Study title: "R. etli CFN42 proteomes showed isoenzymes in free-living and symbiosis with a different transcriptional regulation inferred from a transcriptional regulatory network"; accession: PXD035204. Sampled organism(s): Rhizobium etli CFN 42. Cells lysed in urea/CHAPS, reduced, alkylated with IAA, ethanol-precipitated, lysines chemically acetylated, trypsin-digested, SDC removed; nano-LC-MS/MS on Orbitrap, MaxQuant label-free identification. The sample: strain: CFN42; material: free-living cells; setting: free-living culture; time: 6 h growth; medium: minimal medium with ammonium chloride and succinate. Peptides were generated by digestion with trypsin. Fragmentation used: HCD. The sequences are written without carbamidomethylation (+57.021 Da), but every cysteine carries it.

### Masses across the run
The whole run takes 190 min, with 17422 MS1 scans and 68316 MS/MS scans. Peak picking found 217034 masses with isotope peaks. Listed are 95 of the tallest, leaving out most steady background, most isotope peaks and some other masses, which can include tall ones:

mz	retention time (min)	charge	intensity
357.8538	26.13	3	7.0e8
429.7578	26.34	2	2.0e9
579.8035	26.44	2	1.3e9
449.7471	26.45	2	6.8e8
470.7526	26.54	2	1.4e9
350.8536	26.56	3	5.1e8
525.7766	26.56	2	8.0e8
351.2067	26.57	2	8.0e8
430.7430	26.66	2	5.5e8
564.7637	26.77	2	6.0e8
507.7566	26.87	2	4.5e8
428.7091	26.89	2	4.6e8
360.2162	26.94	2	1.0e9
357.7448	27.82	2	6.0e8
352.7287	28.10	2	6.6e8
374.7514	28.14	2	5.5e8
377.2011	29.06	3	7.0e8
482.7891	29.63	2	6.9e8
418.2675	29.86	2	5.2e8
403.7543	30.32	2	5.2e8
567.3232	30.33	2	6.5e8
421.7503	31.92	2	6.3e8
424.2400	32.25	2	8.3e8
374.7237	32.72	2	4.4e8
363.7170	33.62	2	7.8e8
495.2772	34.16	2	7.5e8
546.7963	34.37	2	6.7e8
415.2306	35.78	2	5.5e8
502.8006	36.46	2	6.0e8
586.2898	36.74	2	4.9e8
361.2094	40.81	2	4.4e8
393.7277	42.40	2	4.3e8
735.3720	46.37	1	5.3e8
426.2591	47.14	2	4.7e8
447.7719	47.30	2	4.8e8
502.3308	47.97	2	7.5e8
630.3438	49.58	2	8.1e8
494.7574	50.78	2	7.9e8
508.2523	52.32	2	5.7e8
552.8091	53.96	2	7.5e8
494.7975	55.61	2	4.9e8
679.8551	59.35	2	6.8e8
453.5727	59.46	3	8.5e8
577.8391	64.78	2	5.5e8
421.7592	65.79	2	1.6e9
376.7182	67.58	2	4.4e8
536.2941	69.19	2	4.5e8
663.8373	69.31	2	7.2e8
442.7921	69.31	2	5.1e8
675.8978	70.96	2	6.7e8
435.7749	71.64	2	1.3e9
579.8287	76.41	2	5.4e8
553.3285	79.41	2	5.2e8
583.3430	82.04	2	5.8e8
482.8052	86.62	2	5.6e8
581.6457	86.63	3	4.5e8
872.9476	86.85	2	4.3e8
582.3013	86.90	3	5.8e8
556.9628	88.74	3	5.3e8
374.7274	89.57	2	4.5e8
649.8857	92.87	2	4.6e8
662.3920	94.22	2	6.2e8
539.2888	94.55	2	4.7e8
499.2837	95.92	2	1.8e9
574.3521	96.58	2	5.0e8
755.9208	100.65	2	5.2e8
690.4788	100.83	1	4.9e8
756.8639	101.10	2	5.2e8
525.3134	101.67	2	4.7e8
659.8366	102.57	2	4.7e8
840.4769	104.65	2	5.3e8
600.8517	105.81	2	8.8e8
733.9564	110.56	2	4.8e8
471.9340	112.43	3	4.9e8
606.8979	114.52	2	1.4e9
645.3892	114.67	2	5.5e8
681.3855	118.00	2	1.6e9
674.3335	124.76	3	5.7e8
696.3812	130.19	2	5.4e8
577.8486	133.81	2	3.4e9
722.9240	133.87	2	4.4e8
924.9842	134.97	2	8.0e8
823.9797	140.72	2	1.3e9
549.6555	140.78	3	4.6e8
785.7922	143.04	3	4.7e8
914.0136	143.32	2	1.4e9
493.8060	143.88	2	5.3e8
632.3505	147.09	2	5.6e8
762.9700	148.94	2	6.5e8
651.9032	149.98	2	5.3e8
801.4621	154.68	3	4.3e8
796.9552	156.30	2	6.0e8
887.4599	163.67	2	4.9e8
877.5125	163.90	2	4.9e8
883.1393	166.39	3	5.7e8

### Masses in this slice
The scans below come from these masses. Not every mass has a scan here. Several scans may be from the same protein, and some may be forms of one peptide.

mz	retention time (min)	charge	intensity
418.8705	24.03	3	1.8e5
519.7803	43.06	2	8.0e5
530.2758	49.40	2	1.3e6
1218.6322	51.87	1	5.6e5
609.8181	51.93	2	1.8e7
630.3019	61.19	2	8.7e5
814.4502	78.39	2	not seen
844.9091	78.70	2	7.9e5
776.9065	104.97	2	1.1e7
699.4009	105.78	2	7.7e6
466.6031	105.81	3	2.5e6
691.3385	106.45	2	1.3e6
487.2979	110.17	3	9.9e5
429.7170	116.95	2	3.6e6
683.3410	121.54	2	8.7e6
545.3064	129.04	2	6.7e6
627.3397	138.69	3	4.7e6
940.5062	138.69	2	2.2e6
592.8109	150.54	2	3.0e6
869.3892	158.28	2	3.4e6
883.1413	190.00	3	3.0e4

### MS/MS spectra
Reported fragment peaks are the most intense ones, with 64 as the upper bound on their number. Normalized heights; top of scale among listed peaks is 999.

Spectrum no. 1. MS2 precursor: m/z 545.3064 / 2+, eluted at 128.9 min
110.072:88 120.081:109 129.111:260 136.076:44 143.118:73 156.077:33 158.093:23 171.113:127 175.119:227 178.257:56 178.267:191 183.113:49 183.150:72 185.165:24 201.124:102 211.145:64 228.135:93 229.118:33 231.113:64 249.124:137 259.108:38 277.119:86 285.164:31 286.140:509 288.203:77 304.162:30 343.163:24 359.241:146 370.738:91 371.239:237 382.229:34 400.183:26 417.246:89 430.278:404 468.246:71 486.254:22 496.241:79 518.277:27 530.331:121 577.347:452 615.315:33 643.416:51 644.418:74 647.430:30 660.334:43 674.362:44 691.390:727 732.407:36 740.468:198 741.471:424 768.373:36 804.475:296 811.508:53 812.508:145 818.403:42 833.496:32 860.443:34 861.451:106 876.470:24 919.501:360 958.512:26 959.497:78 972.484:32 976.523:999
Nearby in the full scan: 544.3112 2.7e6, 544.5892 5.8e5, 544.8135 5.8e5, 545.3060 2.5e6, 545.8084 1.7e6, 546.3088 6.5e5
Possible sequences:
1. IGDLNFAALR, high
Assigned peaks:
Imm-F: 120.081
a2: 143.118
y1-NH3: 158.093
b2: 171.113
y1: 175.119
int(DL-CO): 201.124
int(LN): 228.135
int(DL): 229.118
b3: 286.140
y2: 288.203
int(DLN): 343.163
y3: 359.241
int(GDLN): 400.183
y4: 430.278
b5-NH3: 496.241
y5: 577.347
b6: 660.334
y6-NH3: 674.362
y6: 691.390
y7: 804.475
y8: 919.501
y9-H2O: 958.512
y9-NH3: 959.497
y9: 976.523
Looks chimeric with: EFAPLIIER, charge 2, m/z 544.31; its peaks: b2 277.119, y2 304.162, y3 417.246, y4 530.331, y5 643.416, y6 740.468, y7 811.508

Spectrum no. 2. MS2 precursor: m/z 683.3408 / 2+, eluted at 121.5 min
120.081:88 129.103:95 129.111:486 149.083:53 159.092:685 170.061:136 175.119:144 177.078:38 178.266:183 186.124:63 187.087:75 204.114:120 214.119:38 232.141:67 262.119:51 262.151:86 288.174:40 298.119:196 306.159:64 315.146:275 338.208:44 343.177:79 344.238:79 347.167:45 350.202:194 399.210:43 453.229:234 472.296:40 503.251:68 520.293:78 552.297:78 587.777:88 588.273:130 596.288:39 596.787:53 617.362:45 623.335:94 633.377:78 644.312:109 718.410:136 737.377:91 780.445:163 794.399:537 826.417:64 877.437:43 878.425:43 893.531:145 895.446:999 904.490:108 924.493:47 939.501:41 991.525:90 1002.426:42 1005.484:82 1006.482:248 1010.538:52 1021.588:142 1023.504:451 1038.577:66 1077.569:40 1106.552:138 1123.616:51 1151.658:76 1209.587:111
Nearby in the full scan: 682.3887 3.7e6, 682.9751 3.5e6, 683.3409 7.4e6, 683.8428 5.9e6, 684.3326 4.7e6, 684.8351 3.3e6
Possible sequences:
1. GVWQTGNAVFMR, high
Assigned peaks:
Imm-F: 120.081
a2: 129.103
Imm-W: 159.092
y1: 175.119
y2: 306.159
int(WQ): 315.146
b3: 343.177
y3: 453.229
y9-H2O^2+: 503.251
y4: 552.297
y10-H2O^2+: 596.288
y10-NH3^2+: 596.787
y5: 623.335
y6: 737.377
y7: 794.399
y8-H2O: 877.437
y8-NH3: 878.425
y8: 895.446
y9-NH3: 1006.482
y9: 1023.504
y10: 1209.587
Looks chimeric with: FNDSWTVETLR, charge 2, m/z 684.33; its peaks: b2 262.119, y5 617.362, y6 718.410, y7 904.490, y8 991.525, y9 1106.552

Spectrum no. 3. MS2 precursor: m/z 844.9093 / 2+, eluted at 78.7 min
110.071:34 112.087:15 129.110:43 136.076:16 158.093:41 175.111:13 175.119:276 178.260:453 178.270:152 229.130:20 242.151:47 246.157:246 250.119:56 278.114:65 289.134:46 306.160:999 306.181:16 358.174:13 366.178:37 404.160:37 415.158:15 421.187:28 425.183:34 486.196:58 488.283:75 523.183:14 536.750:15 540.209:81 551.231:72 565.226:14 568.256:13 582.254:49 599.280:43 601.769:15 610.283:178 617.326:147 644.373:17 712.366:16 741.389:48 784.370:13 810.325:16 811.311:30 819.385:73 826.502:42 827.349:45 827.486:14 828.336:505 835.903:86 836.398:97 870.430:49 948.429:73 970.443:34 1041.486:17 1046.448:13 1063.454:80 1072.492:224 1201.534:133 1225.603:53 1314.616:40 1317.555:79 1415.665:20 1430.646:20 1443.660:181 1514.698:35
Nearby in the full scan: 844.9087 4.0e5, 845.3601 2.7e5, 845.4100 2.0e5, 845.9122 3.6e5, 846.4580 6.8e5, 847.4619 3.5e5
Possible sequences:
1. AGLIDRDESDELEAR, high
Assigned peaks:
Imm-R-NH3: 112.087
y1-NH3: 158.093
y1: 175.119
y2-NH3: 229.130
b3: 242.151
y2: 246.157
y3-NH3: 358.174
y4: 488.283
b10^2+: 536.750
y10-NH3^2+: 601.769
y10^2+: 610.283
y5: 617.326
b7: 741.389
y7: 819.385
p-H2O^2+: 835.903
p-NH3^2+: 836.398
b8: 870.430
y8: 948.429
y9: 1063.454
b10: 1072.492
b11: 1201.534
b12: 1314.616
y11-NH3: 1317.555
a13: 1415.665
y12-NH3: 1430.646
b13: 1443.660
b14: 1514.698

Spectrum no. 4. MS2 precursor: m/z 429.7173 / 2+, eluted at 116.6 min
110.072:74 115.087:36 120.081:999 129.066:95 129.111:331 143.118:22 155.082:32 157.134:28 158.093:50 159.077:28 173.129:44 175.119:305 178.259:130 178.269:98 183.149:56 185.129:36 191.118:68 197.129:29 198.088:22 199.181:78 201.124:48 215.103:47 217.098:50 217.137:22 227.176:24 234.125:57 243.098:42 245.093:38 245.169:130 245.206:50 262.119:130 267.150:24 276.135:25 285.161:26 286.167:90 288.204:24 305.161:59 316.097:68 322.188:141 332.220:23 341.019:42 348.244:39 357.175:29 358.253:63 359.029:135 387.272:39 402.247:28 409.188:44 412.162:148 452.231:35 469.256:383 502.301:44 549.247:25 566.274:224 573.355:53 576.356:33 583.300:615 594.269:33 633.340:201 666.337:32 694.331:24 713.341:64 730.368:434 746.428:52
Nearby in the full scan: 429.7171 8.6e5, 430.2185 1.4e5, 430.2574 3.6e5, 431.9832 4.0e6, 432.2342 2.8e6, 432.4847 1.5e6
Possible sequences:
1. GAFNFFR, high
Assigned peaks:
Imm-F: 120.081
b2: 129.066
y1-NH3: 158.093
y1: 175.119
int(FN-CO): 234.125
int(FN): 262.119
b3: 276.135
y2-NH3: 305.161
y2: 322.188
y5-NH3^2+: 357.175
int(FNF): 409.188
y3-NH3: 452.231
y3: 469.256
y4-NH3: 566.274
y4: 583.300
y5-NH3: 713.341
y5: 730.368

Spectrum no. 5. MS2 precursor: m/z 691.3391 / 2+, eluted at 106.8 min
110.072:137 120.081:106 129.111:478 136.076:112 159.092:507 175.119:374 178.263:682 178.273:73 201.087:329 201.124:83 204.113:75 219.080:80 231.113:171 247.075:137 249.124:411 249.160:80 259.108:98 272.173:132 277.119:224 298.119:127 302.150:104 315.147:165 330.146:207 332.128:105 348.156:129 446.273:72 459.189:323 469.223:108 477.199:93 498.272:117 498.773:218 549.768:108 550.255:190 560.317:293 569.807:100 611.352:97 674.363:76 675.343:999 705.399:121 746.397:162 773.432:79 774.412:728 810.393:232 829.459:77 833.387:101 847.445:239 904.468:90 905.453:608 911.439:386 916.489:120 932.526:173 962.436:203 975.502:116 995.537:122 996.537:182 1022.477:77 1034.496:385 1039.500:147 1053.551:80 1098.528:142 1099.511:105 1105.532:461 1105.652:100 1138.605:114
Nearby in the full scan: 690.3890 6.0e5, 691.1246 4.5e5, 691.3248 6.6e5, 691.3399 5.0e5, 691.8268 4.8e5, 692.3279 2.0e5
Against scan 2, this peptide measures about 16.00 Da heavier. Recurring here: that scan's y1. Shifted by that mass: scan 2's y3 to 469.223, y7 to 810.393, y8 to 911.439, y9 to 1039.500.
Possible sequences:
1. GVWQTGNAVFM(ox)R, fairly high
Assigned peaks:
Imm-F: 120.081
Imm-W: 159.092
y1: 175.119
y3: 469.223
y7-CH4SO: 746.397
y7: 810.393
y8-CH4SO: 847.445
y8: 911.439
y9-CH4SO: 975.502
y9-NH3: 1022.477
y9: 1039.500
Looks chimeric with: EFAEMVNNSALR, charge 2, m/z 690.83; its peaks: b2 277.119, b3 348.156, y4 446.273, b4 477.199, y5 560.317, y6 674.363, y7 773.432, y8 904.468

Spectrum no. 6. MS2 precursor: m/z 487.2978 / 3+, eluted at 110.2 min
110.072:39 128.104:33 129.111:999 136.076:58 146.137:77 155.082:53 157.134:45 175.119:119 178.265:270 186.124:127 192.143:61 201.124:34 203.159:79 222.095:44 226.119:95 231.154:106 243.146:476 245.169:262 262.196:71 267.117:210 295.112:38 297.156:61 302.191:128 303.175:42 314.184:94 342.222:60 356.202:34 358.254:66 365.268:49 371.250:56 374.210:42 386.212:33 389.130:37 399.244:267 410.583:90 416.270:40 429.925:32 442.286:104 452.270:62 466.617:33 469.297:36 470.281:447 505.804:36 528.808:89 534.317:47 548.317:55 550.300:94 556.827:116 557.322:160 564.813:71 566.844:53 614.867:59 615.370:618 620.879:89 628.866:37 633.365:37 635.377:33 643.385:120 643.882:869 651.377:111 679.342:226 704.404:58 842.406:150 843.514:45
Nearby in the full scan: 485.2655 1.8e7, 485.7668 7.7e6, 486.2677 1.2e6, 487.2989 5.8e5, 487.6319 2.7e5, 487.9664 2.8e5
Possible sequences: none found

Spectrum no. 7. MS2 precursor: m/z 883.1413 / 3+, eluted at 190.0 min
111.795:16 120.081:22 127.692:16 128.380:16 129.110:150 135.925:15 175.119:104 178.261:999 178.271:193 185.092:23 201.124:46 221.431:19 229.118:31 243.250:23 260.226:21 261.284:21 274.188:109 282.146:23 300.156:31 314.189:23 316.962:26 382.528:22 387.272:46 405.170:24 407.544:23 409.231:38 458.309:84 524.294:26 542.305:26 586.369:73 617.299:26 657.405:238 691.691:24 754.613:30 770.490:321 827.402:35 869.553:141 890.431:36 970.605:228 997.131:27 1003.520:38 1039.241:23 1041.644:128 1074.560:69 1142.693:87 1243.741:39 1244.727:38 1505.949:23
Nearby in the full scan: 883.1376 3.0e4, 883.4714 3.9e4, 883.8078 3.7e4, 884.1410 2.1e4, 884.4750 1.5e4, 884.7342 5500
Possible sequences: no peptide assigned

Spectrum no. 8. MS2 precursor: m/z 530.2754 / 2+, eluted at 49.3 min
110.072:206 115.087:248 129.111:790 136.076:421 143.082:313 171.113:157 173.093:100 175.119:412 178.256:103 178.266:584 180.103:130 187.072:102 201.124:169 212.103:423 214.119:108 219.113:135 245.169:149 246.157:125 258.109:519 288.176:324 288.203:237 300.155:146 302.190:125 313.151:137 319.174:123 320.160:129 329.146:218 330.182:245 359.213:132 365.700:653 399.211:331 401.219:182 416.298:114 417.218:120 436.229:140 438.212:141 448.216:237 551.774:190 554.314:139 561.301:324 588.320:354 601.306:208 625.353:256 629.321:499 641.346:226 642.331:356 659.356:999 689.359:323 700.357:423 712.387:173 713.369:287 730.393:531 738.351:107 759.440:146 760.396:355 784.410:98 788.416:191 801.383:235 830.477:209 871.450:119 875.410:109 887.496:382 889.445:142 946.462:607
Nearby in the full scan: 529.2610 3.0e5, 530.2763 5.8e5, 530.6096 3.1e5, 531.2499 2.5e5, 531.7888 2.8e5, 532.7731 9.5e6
Possible sequences:
1. IGEAQLESGR, high
Assigned peaks:
b2: 171.113
y1: 175.119
b3: 300.155
y3: 319.174
y4: 448.216
y5: 561.301
y6: 689.359
y7: 760.396
y8: 889.445
y9: 946.462

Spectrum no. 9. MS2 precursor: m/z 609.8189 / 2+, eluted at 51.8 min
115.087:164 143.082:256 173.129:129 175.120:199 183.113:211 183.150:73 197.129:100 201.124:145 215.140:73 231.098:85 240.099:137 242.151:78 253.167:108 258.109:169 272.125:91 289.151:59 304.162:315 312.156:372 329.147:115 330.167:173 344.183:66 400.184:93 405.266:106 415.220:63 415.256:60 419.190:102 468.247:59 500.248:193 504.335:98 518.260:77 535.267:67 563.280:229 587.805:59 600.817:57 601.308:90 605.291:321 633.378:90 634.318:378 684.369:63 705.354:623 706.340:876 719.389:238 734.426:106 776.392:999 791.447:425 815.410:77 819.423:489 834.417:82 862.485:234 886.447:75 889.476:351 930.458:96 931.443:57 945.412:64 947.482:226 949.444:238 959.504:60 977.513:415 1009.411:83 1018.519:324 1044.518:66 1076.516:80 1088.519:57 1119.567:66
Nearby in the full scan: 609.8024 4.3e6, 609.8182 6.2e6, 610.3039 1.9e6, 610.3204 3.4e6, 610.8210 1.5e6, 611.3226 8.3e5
Possible sequences:
1. VTEIAAASETAR, high
Assigned peaks:
a2: 173.129
y1: 175.120
b2-H2O: 183.113
b2: 201.124
b3-H2O: 312.156
b3: 330.167
int(TEI): 344.183
int(TEIA): 415.220
y5: 563.280
p-H2O^2+: 600.817
p-NH3^2+: 601.308
y6: 634.318
y7: 705.354
y8: 776.392
y9: 889.476
y10: 1018.519
b11: 1044.518
y11: 1119.567
Looks chimeric with: AAEQLTSVDER, charge 2, m/z 609.80; its peaks: b2 143.082, b3 272.125, y2 304.162, b4 400.184, y3 419.190, y4 518.260, y5 605.291, y6 706.340, y7 819.423, y8 947.482

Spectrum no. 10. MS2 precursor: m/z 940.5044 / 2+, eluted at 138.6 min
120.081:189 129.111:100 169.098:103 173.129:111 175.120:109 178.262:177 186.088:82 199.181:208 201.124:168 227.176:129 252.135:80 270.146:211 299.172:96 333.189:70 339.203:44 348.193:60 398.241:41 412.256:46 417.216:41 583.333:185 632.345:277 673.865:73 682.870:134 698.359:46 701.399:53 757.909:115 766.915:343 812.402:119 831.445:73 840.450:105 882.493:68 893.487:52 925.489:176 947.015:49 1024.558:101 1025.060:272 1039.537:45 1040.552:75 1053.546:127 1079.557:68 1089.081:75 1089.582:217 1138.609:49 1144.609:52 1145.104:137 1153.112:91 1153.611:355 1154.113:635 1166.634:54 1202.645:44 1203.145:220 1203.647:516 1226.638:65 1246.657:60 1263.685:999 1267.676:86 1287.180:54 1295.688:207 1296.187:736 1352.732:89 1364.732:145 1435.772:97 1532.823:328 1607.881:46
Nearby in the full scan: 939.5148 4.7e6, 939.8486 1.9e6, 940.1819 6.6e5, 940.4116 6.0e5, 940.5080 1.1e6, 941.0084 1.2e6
Possible sequences:
1. SLFPATPLQLNDHLSAR, high
Assigned peaks:
Imm-F: 120.081
int(PA): 169.098
a2: 173.129
y1: 175.120
b2: 201.124
int(PAT-H2O): 252.135
int(PAT): 270.146
y3: 333.189
int(PLQ): 339.203
b3: 348.193
int(FPAT): 417.216
y5: 583.333
y11^2+: 632.345
y12-H2O^2+: 673.865
y12^2+: 682.870
y6: 698.359
y14-H2O^2+: 757.909
y14^2+: 766.915
y7: 812.402
y15-H2O^2+: 831.445
y15^2+: 840.450
y8: 925.489
y9: 1053.546
y10: 1166.634
y11-NH3: 1246.657
y11: 1263.685
y12: 1364.732
y13: 1435.772
y14: 1532.823

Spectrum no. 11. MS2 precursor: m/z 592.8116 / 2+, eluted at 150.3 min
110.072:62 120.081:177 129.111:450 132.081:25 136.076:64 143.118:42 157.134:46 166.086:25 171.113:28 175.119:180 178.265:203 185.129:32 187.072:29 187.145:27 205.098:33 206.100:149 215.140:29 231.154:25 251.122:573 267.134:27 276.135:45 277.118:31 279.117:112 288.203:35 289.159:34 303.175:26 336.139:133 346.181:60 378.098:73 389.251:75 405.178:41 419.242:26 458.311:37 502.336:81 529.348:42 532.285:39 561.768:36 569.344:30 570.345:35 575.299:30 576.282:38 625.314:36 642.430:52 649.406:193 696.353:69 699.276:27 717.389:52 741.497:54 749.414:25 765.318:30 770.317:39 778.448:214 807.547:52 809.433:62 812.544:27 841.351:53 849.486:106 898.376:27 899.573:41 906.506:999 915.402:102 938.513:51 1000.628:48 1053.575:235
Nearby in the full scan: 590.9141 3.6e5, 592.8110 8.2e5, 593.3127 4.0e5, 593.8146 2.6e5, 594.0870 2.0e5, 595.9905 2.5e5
Possible sequences:
1. MFGAEFITIR, high
Assigned peaks:
Imm-F: 120.081
y1: 175.119
int(IT-CO): 187.145
int(FG): 205.098
int(IT): 215.140
a2: 251.122
int(FGA): 276.135
int(EF): 277.118
b2: 279.117
y2: 288.203
b3: 336.139
y3: 389.251
int(FGAE): 405.178
y4: 502.336
y5: 649.406
y6: 778.448
y7: 849.486
y8: 906.506
y9: 1053.575

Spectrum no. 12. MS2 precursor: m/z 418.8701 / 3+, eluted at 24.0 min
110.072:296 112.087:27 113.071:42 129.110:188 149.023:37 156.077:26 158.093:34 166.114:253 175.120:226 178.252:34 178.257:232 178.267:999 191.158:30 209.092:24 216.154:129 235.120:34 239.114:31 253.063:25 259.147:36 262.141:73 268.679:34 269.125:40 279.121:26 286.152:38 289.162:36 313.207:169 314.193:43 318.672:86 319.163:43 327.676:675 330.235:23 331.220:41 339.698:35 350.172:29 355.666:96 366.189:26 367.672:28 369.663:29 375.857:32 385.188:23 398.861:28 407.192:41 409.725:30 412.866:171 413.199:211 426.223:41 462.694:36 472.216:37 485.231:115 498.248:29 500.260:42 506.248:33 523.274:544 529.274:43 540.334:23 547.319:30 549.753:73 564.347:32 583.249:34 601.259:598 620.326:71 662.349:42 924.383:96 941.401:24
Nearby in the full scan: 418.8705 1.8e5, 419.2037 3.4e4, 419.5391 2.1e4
Possible sequences:
1. ERAEDHADRR, high
Assigned peaks:
Imm-H: 110.072
Imm-R-NH3: 112.087
y1-NH3: 158.093
y2^2+: 166.114
y1: 175.120
y4^2+: 259.147
b2-NH3: 269.125
b2: 286.152
y2-NH3: 314.193
y5-H2O^2+: 318.672
y5-NH3^2+: 319.163
y5^2+: 327.676
y2: 331.220
b6^2+: 369.663
y9^3+: 375.857
y6^2+: 385.188
p-H2O^3+: 412.866
p-NH3^3+: 413.199
b8^2+: 462.694
int(RAED): 472.216
y8^2+: 485.231
y4-NH3: 500.260
b5-H2O: 583.249
b5: 601.259
b8: 924.383

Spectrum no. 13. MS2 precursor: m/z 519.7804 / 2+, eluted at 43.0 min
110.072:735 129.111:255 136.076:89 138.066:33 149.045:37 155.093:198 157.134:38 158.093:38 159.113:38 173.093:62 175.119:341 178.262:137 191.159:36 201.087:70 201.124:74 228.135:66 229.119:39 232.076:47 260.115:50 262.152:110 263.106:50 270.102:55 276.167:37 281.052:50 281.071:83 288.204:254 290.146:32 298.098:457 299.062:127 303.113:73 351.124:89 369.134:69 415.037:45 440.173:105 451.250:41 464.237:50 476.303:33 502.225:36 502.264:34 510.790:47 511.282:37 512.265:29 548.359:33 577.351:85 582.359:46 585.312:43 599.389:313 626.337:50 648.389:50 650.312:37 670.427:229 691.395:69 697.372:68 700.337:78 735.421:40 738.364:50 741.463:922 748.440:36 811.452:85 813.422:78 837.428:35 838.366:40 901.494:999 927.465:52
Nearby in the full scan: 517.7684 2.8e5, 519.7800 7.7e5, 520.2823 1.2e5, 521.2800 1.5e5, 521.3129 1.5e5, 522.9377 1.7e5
Possible sequences:
1. HCAAPILTR, high
Assigned peaks:
Imm-H: 110.072
y1-NH3: 158.093
y1: 175.119
int(CA): 232.076
a2: 270.102
y2: 276.167
b2: 298.098
int(CAA): 303.113
b3-H2O: 351.124
b3: 369.134
b4: 440.173
y8^2+: 451.250
y5-NH3: 582.359
y5: 599.389
b6: 650.312
y6: 670.427
y7: 741.463
y8: 901.494

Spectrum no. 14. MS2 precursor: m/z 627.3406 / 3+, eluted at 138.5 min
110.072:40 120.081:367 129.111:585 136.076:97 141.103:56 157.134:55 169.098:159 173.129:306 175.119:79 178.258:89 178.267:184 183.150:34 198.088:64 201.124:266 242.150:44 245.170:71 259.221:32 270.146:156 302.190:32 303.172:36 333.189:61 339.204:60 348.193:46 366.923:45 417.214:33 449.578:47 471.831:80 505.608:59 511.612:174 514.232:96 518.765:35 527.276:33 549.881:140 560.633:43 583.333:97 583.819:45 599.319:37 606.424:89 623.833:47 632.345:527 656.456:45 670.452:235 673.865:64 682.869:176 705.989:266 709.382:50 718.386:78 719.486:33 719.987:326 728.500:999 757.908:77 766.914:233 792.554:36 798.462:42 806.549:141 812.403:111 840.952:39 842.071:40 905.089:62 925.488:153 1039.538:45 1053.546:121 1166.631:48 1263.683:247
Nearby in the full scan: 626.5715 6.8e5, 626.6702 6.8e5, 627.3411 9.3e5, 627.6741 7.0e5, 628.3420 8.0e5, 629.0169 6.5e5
Same neutral mass as scan 10, in a different charge state and at about the same time. The peaks in common include scan 10's y7, y8, y9, y10, y11, y11^2+, y12^2+ and y14^2+.
Possible sequences:
1. SLFPATPLQLNDHLSAR, high
Assigned peaks:
Imm-H: 110.072
Imm-F: 120.081
int(PA-CO): 141.103
int(PA): 169.098
a2: 173.129
y1: 175.119
b2: 201.124
int(LQ): 242.150
int(PAT): 270.146
y3: 333.189
int(PLQ): 339.204
b3: 348.193
int(FPAT): 417.214
y14^3+: 511.612
y9-NH3^2+: 518.765
y9^2+: 527.276
y15^3+: 560.633
y5: 583.333
y10^2+: 583.819
b6-H2O: 599.319
y11-NH3^2+: 623.833
y11^2+: 632.345
y12-H2O^2+: 673.865
y12^2+: 682.869
y13-H2O^2+: 709.382
y13^2+: 718.386
y14-H2O^2+: 757.908
y14^2+: 766.914
y7: 812.403
y8: 925.488
y9: 1053.546
y10: 1166.631
y11: 1263.683

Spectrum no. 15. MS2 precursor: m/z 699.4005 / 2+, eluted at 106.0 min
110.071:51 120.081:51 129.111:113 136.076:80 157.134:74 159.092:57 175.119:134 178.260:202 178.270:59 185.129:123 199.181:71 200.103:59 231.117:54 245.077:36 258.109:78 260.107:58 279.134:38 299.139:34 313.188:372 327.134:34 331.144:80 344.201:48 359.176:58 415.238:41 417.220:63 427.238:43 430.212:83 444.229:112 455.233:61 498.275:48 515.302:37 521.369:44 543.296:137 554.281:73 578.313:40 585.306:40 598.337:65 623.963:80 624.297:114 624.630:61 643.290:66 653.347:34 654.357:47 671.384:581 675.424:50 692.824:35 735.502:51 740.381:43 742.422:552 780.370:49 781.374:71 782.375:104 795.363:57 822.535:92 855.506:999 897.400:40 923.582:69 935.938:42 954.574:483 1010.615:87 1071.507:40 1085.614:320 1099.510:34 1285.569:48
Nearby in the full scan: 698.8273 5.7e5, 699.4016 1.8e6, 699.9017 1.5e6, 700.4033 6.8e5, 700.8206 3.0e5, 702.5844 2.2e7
Possible sequences:
1. IAQMVIAPVTQAR, high
Assigned peaks:
a2: 157.134
y1: 175.119
b2: 185.129
int(AQ): 200.103
int(MV): 231.117
int(QM): 260.107
b3: 313.188
int(AQM): 331.144
int(MVI): 344.201
int(QMV): 359.176
int(MVIA): 415.238
int(AQMV): 430.212
b4: 444.229
a5: 515.302
b5: 543.296
y11-H2O^2+: 598.337
y6-NH3: 654.357
y6: 671.384
y7: 742.422
y8: 855.506
y9: 954.574
y10: 1085.614

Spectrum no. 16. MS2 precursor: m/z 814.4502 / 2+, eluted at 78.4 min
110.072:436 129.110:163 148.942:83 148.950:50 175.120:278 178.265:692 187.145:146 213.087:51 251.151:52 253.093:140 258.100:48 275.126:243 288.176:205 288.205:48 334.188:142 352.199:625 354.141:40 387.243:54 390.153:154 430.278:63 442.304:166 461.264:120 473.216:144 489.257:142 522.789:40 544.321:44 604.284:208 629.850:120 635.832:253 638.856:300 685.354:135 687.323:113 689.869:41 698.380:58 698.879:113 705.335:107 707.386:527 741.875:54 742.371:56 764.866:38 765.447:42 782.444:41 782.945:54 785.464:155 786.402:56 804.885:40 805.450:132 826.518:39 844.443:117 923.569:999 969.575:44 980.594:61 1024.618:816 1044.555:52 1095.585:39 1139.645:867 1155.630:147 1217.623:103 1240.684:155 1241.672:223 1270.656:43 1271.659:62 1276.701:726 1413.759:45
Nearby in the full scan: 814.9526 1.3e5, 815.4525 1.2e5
Possible sequences:
1. TIHHDTPPTLNLIR, high
Assigned peaks:
Imm-H: 110.072
y1: 175.120
a2: 187.145
int(IH): 251.151
int(HD): 253.093
int(HH): 275.126
y2: 288.205
b3-H2O: 334.188
b3: 352.199
int(HDT): 354.141
int(HHD): 390.153
a4: 461.264
b4: 489.257
b5: 604.284
y11-H2O^2+: 629.850
y11^2+: 638.856
b6-H2O: 687.323
y12-H2O^2+: 698.380
y12-NH3^2+: 698.879
b6: 705.335
y12^2+: 707.386
p-H2O^2+: 805.450
y7: 826.518
y8: 923.569
y9: 1024.618
y10: 1139.645
y11: 1276.701
y12: 1413.759

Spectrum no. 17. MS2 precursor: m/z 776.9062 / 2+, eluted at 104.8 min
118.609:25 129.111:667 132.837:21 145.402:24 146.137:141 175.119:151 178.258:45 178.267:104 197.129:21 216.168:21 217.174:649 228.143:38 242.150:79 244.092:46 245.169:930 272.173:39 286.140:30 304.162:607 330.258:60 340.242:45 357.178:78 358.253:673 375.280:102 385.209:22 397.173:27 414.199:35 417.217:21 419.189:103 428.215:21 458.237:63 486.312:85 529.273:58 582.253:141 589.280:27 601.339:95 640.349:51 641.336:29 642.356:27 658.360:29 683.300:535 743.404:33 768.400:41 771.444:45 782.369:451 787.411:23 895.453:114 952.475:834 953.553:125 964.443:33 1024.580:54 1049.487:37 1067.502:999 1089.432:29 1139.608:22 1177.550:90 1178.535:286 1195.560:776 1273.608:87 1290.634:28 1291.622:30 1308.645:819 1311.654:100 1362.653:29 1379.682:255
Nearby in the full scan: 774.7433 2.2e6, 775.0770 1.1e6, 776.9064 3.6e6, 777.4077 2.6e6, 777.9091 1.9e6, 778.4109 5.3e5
Possible sequences:
1. AAVDGDAPLTLAPGER, fairly high
Assigned peaks:
y1: 175.119
b3: 242.150
y2: 304.162
b4: 357.178
b5: 414.199
y4: 458.237
y5: 529.273
b7-H2O: 582.253
y6: 642.356
y7: 743.404
y10: 1024.580
y11: 1139.608
y13: 1311.654

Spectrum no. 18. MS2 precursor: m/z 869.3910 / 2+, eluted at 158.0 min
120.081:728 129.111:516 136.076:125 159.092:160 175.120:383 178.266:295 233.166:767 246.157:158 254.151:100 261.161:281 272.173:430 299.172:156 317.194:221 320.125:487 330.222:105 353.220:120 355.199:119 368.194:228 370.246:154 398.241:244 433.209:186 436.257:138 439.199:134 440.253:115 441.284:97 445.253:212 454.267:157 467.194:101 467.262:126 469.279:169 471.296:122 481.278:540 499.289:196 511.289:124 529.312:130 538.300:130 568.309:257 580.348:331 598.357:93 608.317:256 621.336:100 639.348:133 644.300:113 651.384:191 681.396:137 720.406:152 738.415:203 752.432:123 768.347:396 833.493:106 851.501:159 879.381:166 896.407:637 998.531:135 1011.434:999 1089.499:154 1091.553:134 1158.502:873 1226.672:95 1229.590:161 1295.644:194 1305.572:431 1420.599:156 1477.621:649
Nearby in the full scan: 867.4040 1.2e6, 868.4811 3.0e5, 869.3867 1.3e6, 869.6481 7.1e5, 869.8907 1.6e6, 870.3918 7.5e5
Possible sequences:
1. LFGDFFDQCYQAAR, high
Assigned peaks:
Imm-F: 120.081
Imm-Y: 136.076
y1: 175.120
a2: 233.166
y2: 246.157
b2: 261.161
y3: 317.194
int(FGD): 320.125
b4: 433.209
y4: 445.253
int(FGDF): 467.194
y5: 608.317
y6: 768.347
y7-NH3: 879.381
y7: 896.407
y8: 1011.434
y9: 1158.502
y10: 1305.572
y11: 1420.599
y12: 1477.621

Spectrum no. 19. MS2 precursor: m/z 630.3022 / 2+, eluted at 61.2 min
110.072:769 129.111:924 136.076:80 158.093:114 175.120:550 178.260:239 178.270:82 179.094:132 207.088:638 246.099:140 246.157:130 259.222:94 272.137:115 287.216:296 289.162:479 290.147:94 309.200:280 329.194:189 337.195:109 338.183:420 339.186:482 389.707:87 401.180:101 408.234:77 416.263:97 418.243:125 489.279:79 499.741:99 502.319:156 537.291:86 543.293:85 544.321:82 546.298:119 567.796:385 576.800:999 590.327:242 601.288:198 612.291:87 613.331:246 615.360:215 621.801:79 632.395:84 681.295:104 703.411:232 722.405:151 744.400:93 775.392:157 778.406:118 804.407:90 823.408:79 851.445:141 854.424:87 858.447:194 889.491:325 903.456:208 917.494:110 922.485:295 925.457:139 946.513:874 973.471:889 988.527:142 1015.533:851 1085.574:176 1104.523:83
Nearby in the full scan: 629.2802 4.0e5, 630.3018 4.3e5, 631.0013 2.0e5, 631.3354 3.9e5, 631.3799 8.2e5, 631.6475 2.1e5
Possible sequences: no confident match

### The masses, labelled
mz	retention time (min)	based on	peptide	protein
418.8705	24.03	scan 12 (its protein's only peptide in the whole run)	ERAEDHADRR	Hypothetical conserved protein (Q2K4A0) (rests on one peptide)
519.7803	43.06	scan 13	HCAAPILTR	HTH-type transcriptional regulator TtuA (Q2K536)
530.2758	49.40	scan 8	IGEAQLESGR	HTH-type transcriptional regulator TtuA (Q2K536)
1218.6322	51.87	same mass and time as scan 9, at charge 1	VTEIAAASETAR	dut
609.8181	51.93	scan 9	VTEIAAASETAR	dut
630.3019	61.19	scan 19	unknown	-
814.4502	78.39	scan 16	TIHHDTPPTLNLIR	dut
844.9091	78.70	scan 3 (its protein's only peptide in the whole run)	AGLIDRDESDELEAR	Hypothetical conserved protein (Q2K835) (rests on one peptide)
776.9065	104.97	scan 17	AAVDGDAPLTLAPGER	dut
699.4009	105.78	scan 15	IAQMVIAPVTQAR	dut
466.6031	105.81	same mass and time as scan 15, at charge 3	IAQMVIAPVTQAR	dut
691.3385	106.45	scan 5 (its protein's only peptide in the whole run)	GVWQTGNAVFM(ox)R	thuE (rests on one peptide)
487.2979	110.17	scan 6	unknown	-
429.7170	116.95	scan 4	GAFNFFR	ilvA
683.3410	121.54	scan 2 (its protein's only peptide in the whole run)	GVWQTGNAVFMR	thuE (rests on one peptide)
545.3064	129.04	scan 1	IGDLNFAALR	ilvA
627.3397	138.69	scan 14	SLFPATPLQLNDHLSAR	ilvA
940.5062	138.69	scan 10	SLFPATPLQLNDHLSAR	ilvA
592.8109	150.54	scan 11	MFGAEFITIR	ilvA
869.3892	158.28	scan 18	LFGDFFDQCYQAAR	ilvA
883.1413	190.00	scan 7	unknown	-

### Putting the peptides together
- Scans 1, 4, 10, 11, 14 and 18: 5 peptides of L-threonine dehydratase (ilvA, Q2K9D2). These scans cover residues 3-19, 41-47, 100-123 and 230-239 of its 404 residues.
- Scans 8 and 13: 2 peptides of HTH-type transcriptional regulator TtuA (RHE_CH03286, Q2K536). These scans cover residues 120-129 and 147-155 of its 341 residues.
- Scans 9, 15, 16 and 17: 4 peptides of Deoxyuridine 5'-triphosphate nucleotidohydrolase (dut, Q2KDD4). These scans cover residues 2-15, 39-54 and 122-146 of its 156 residues.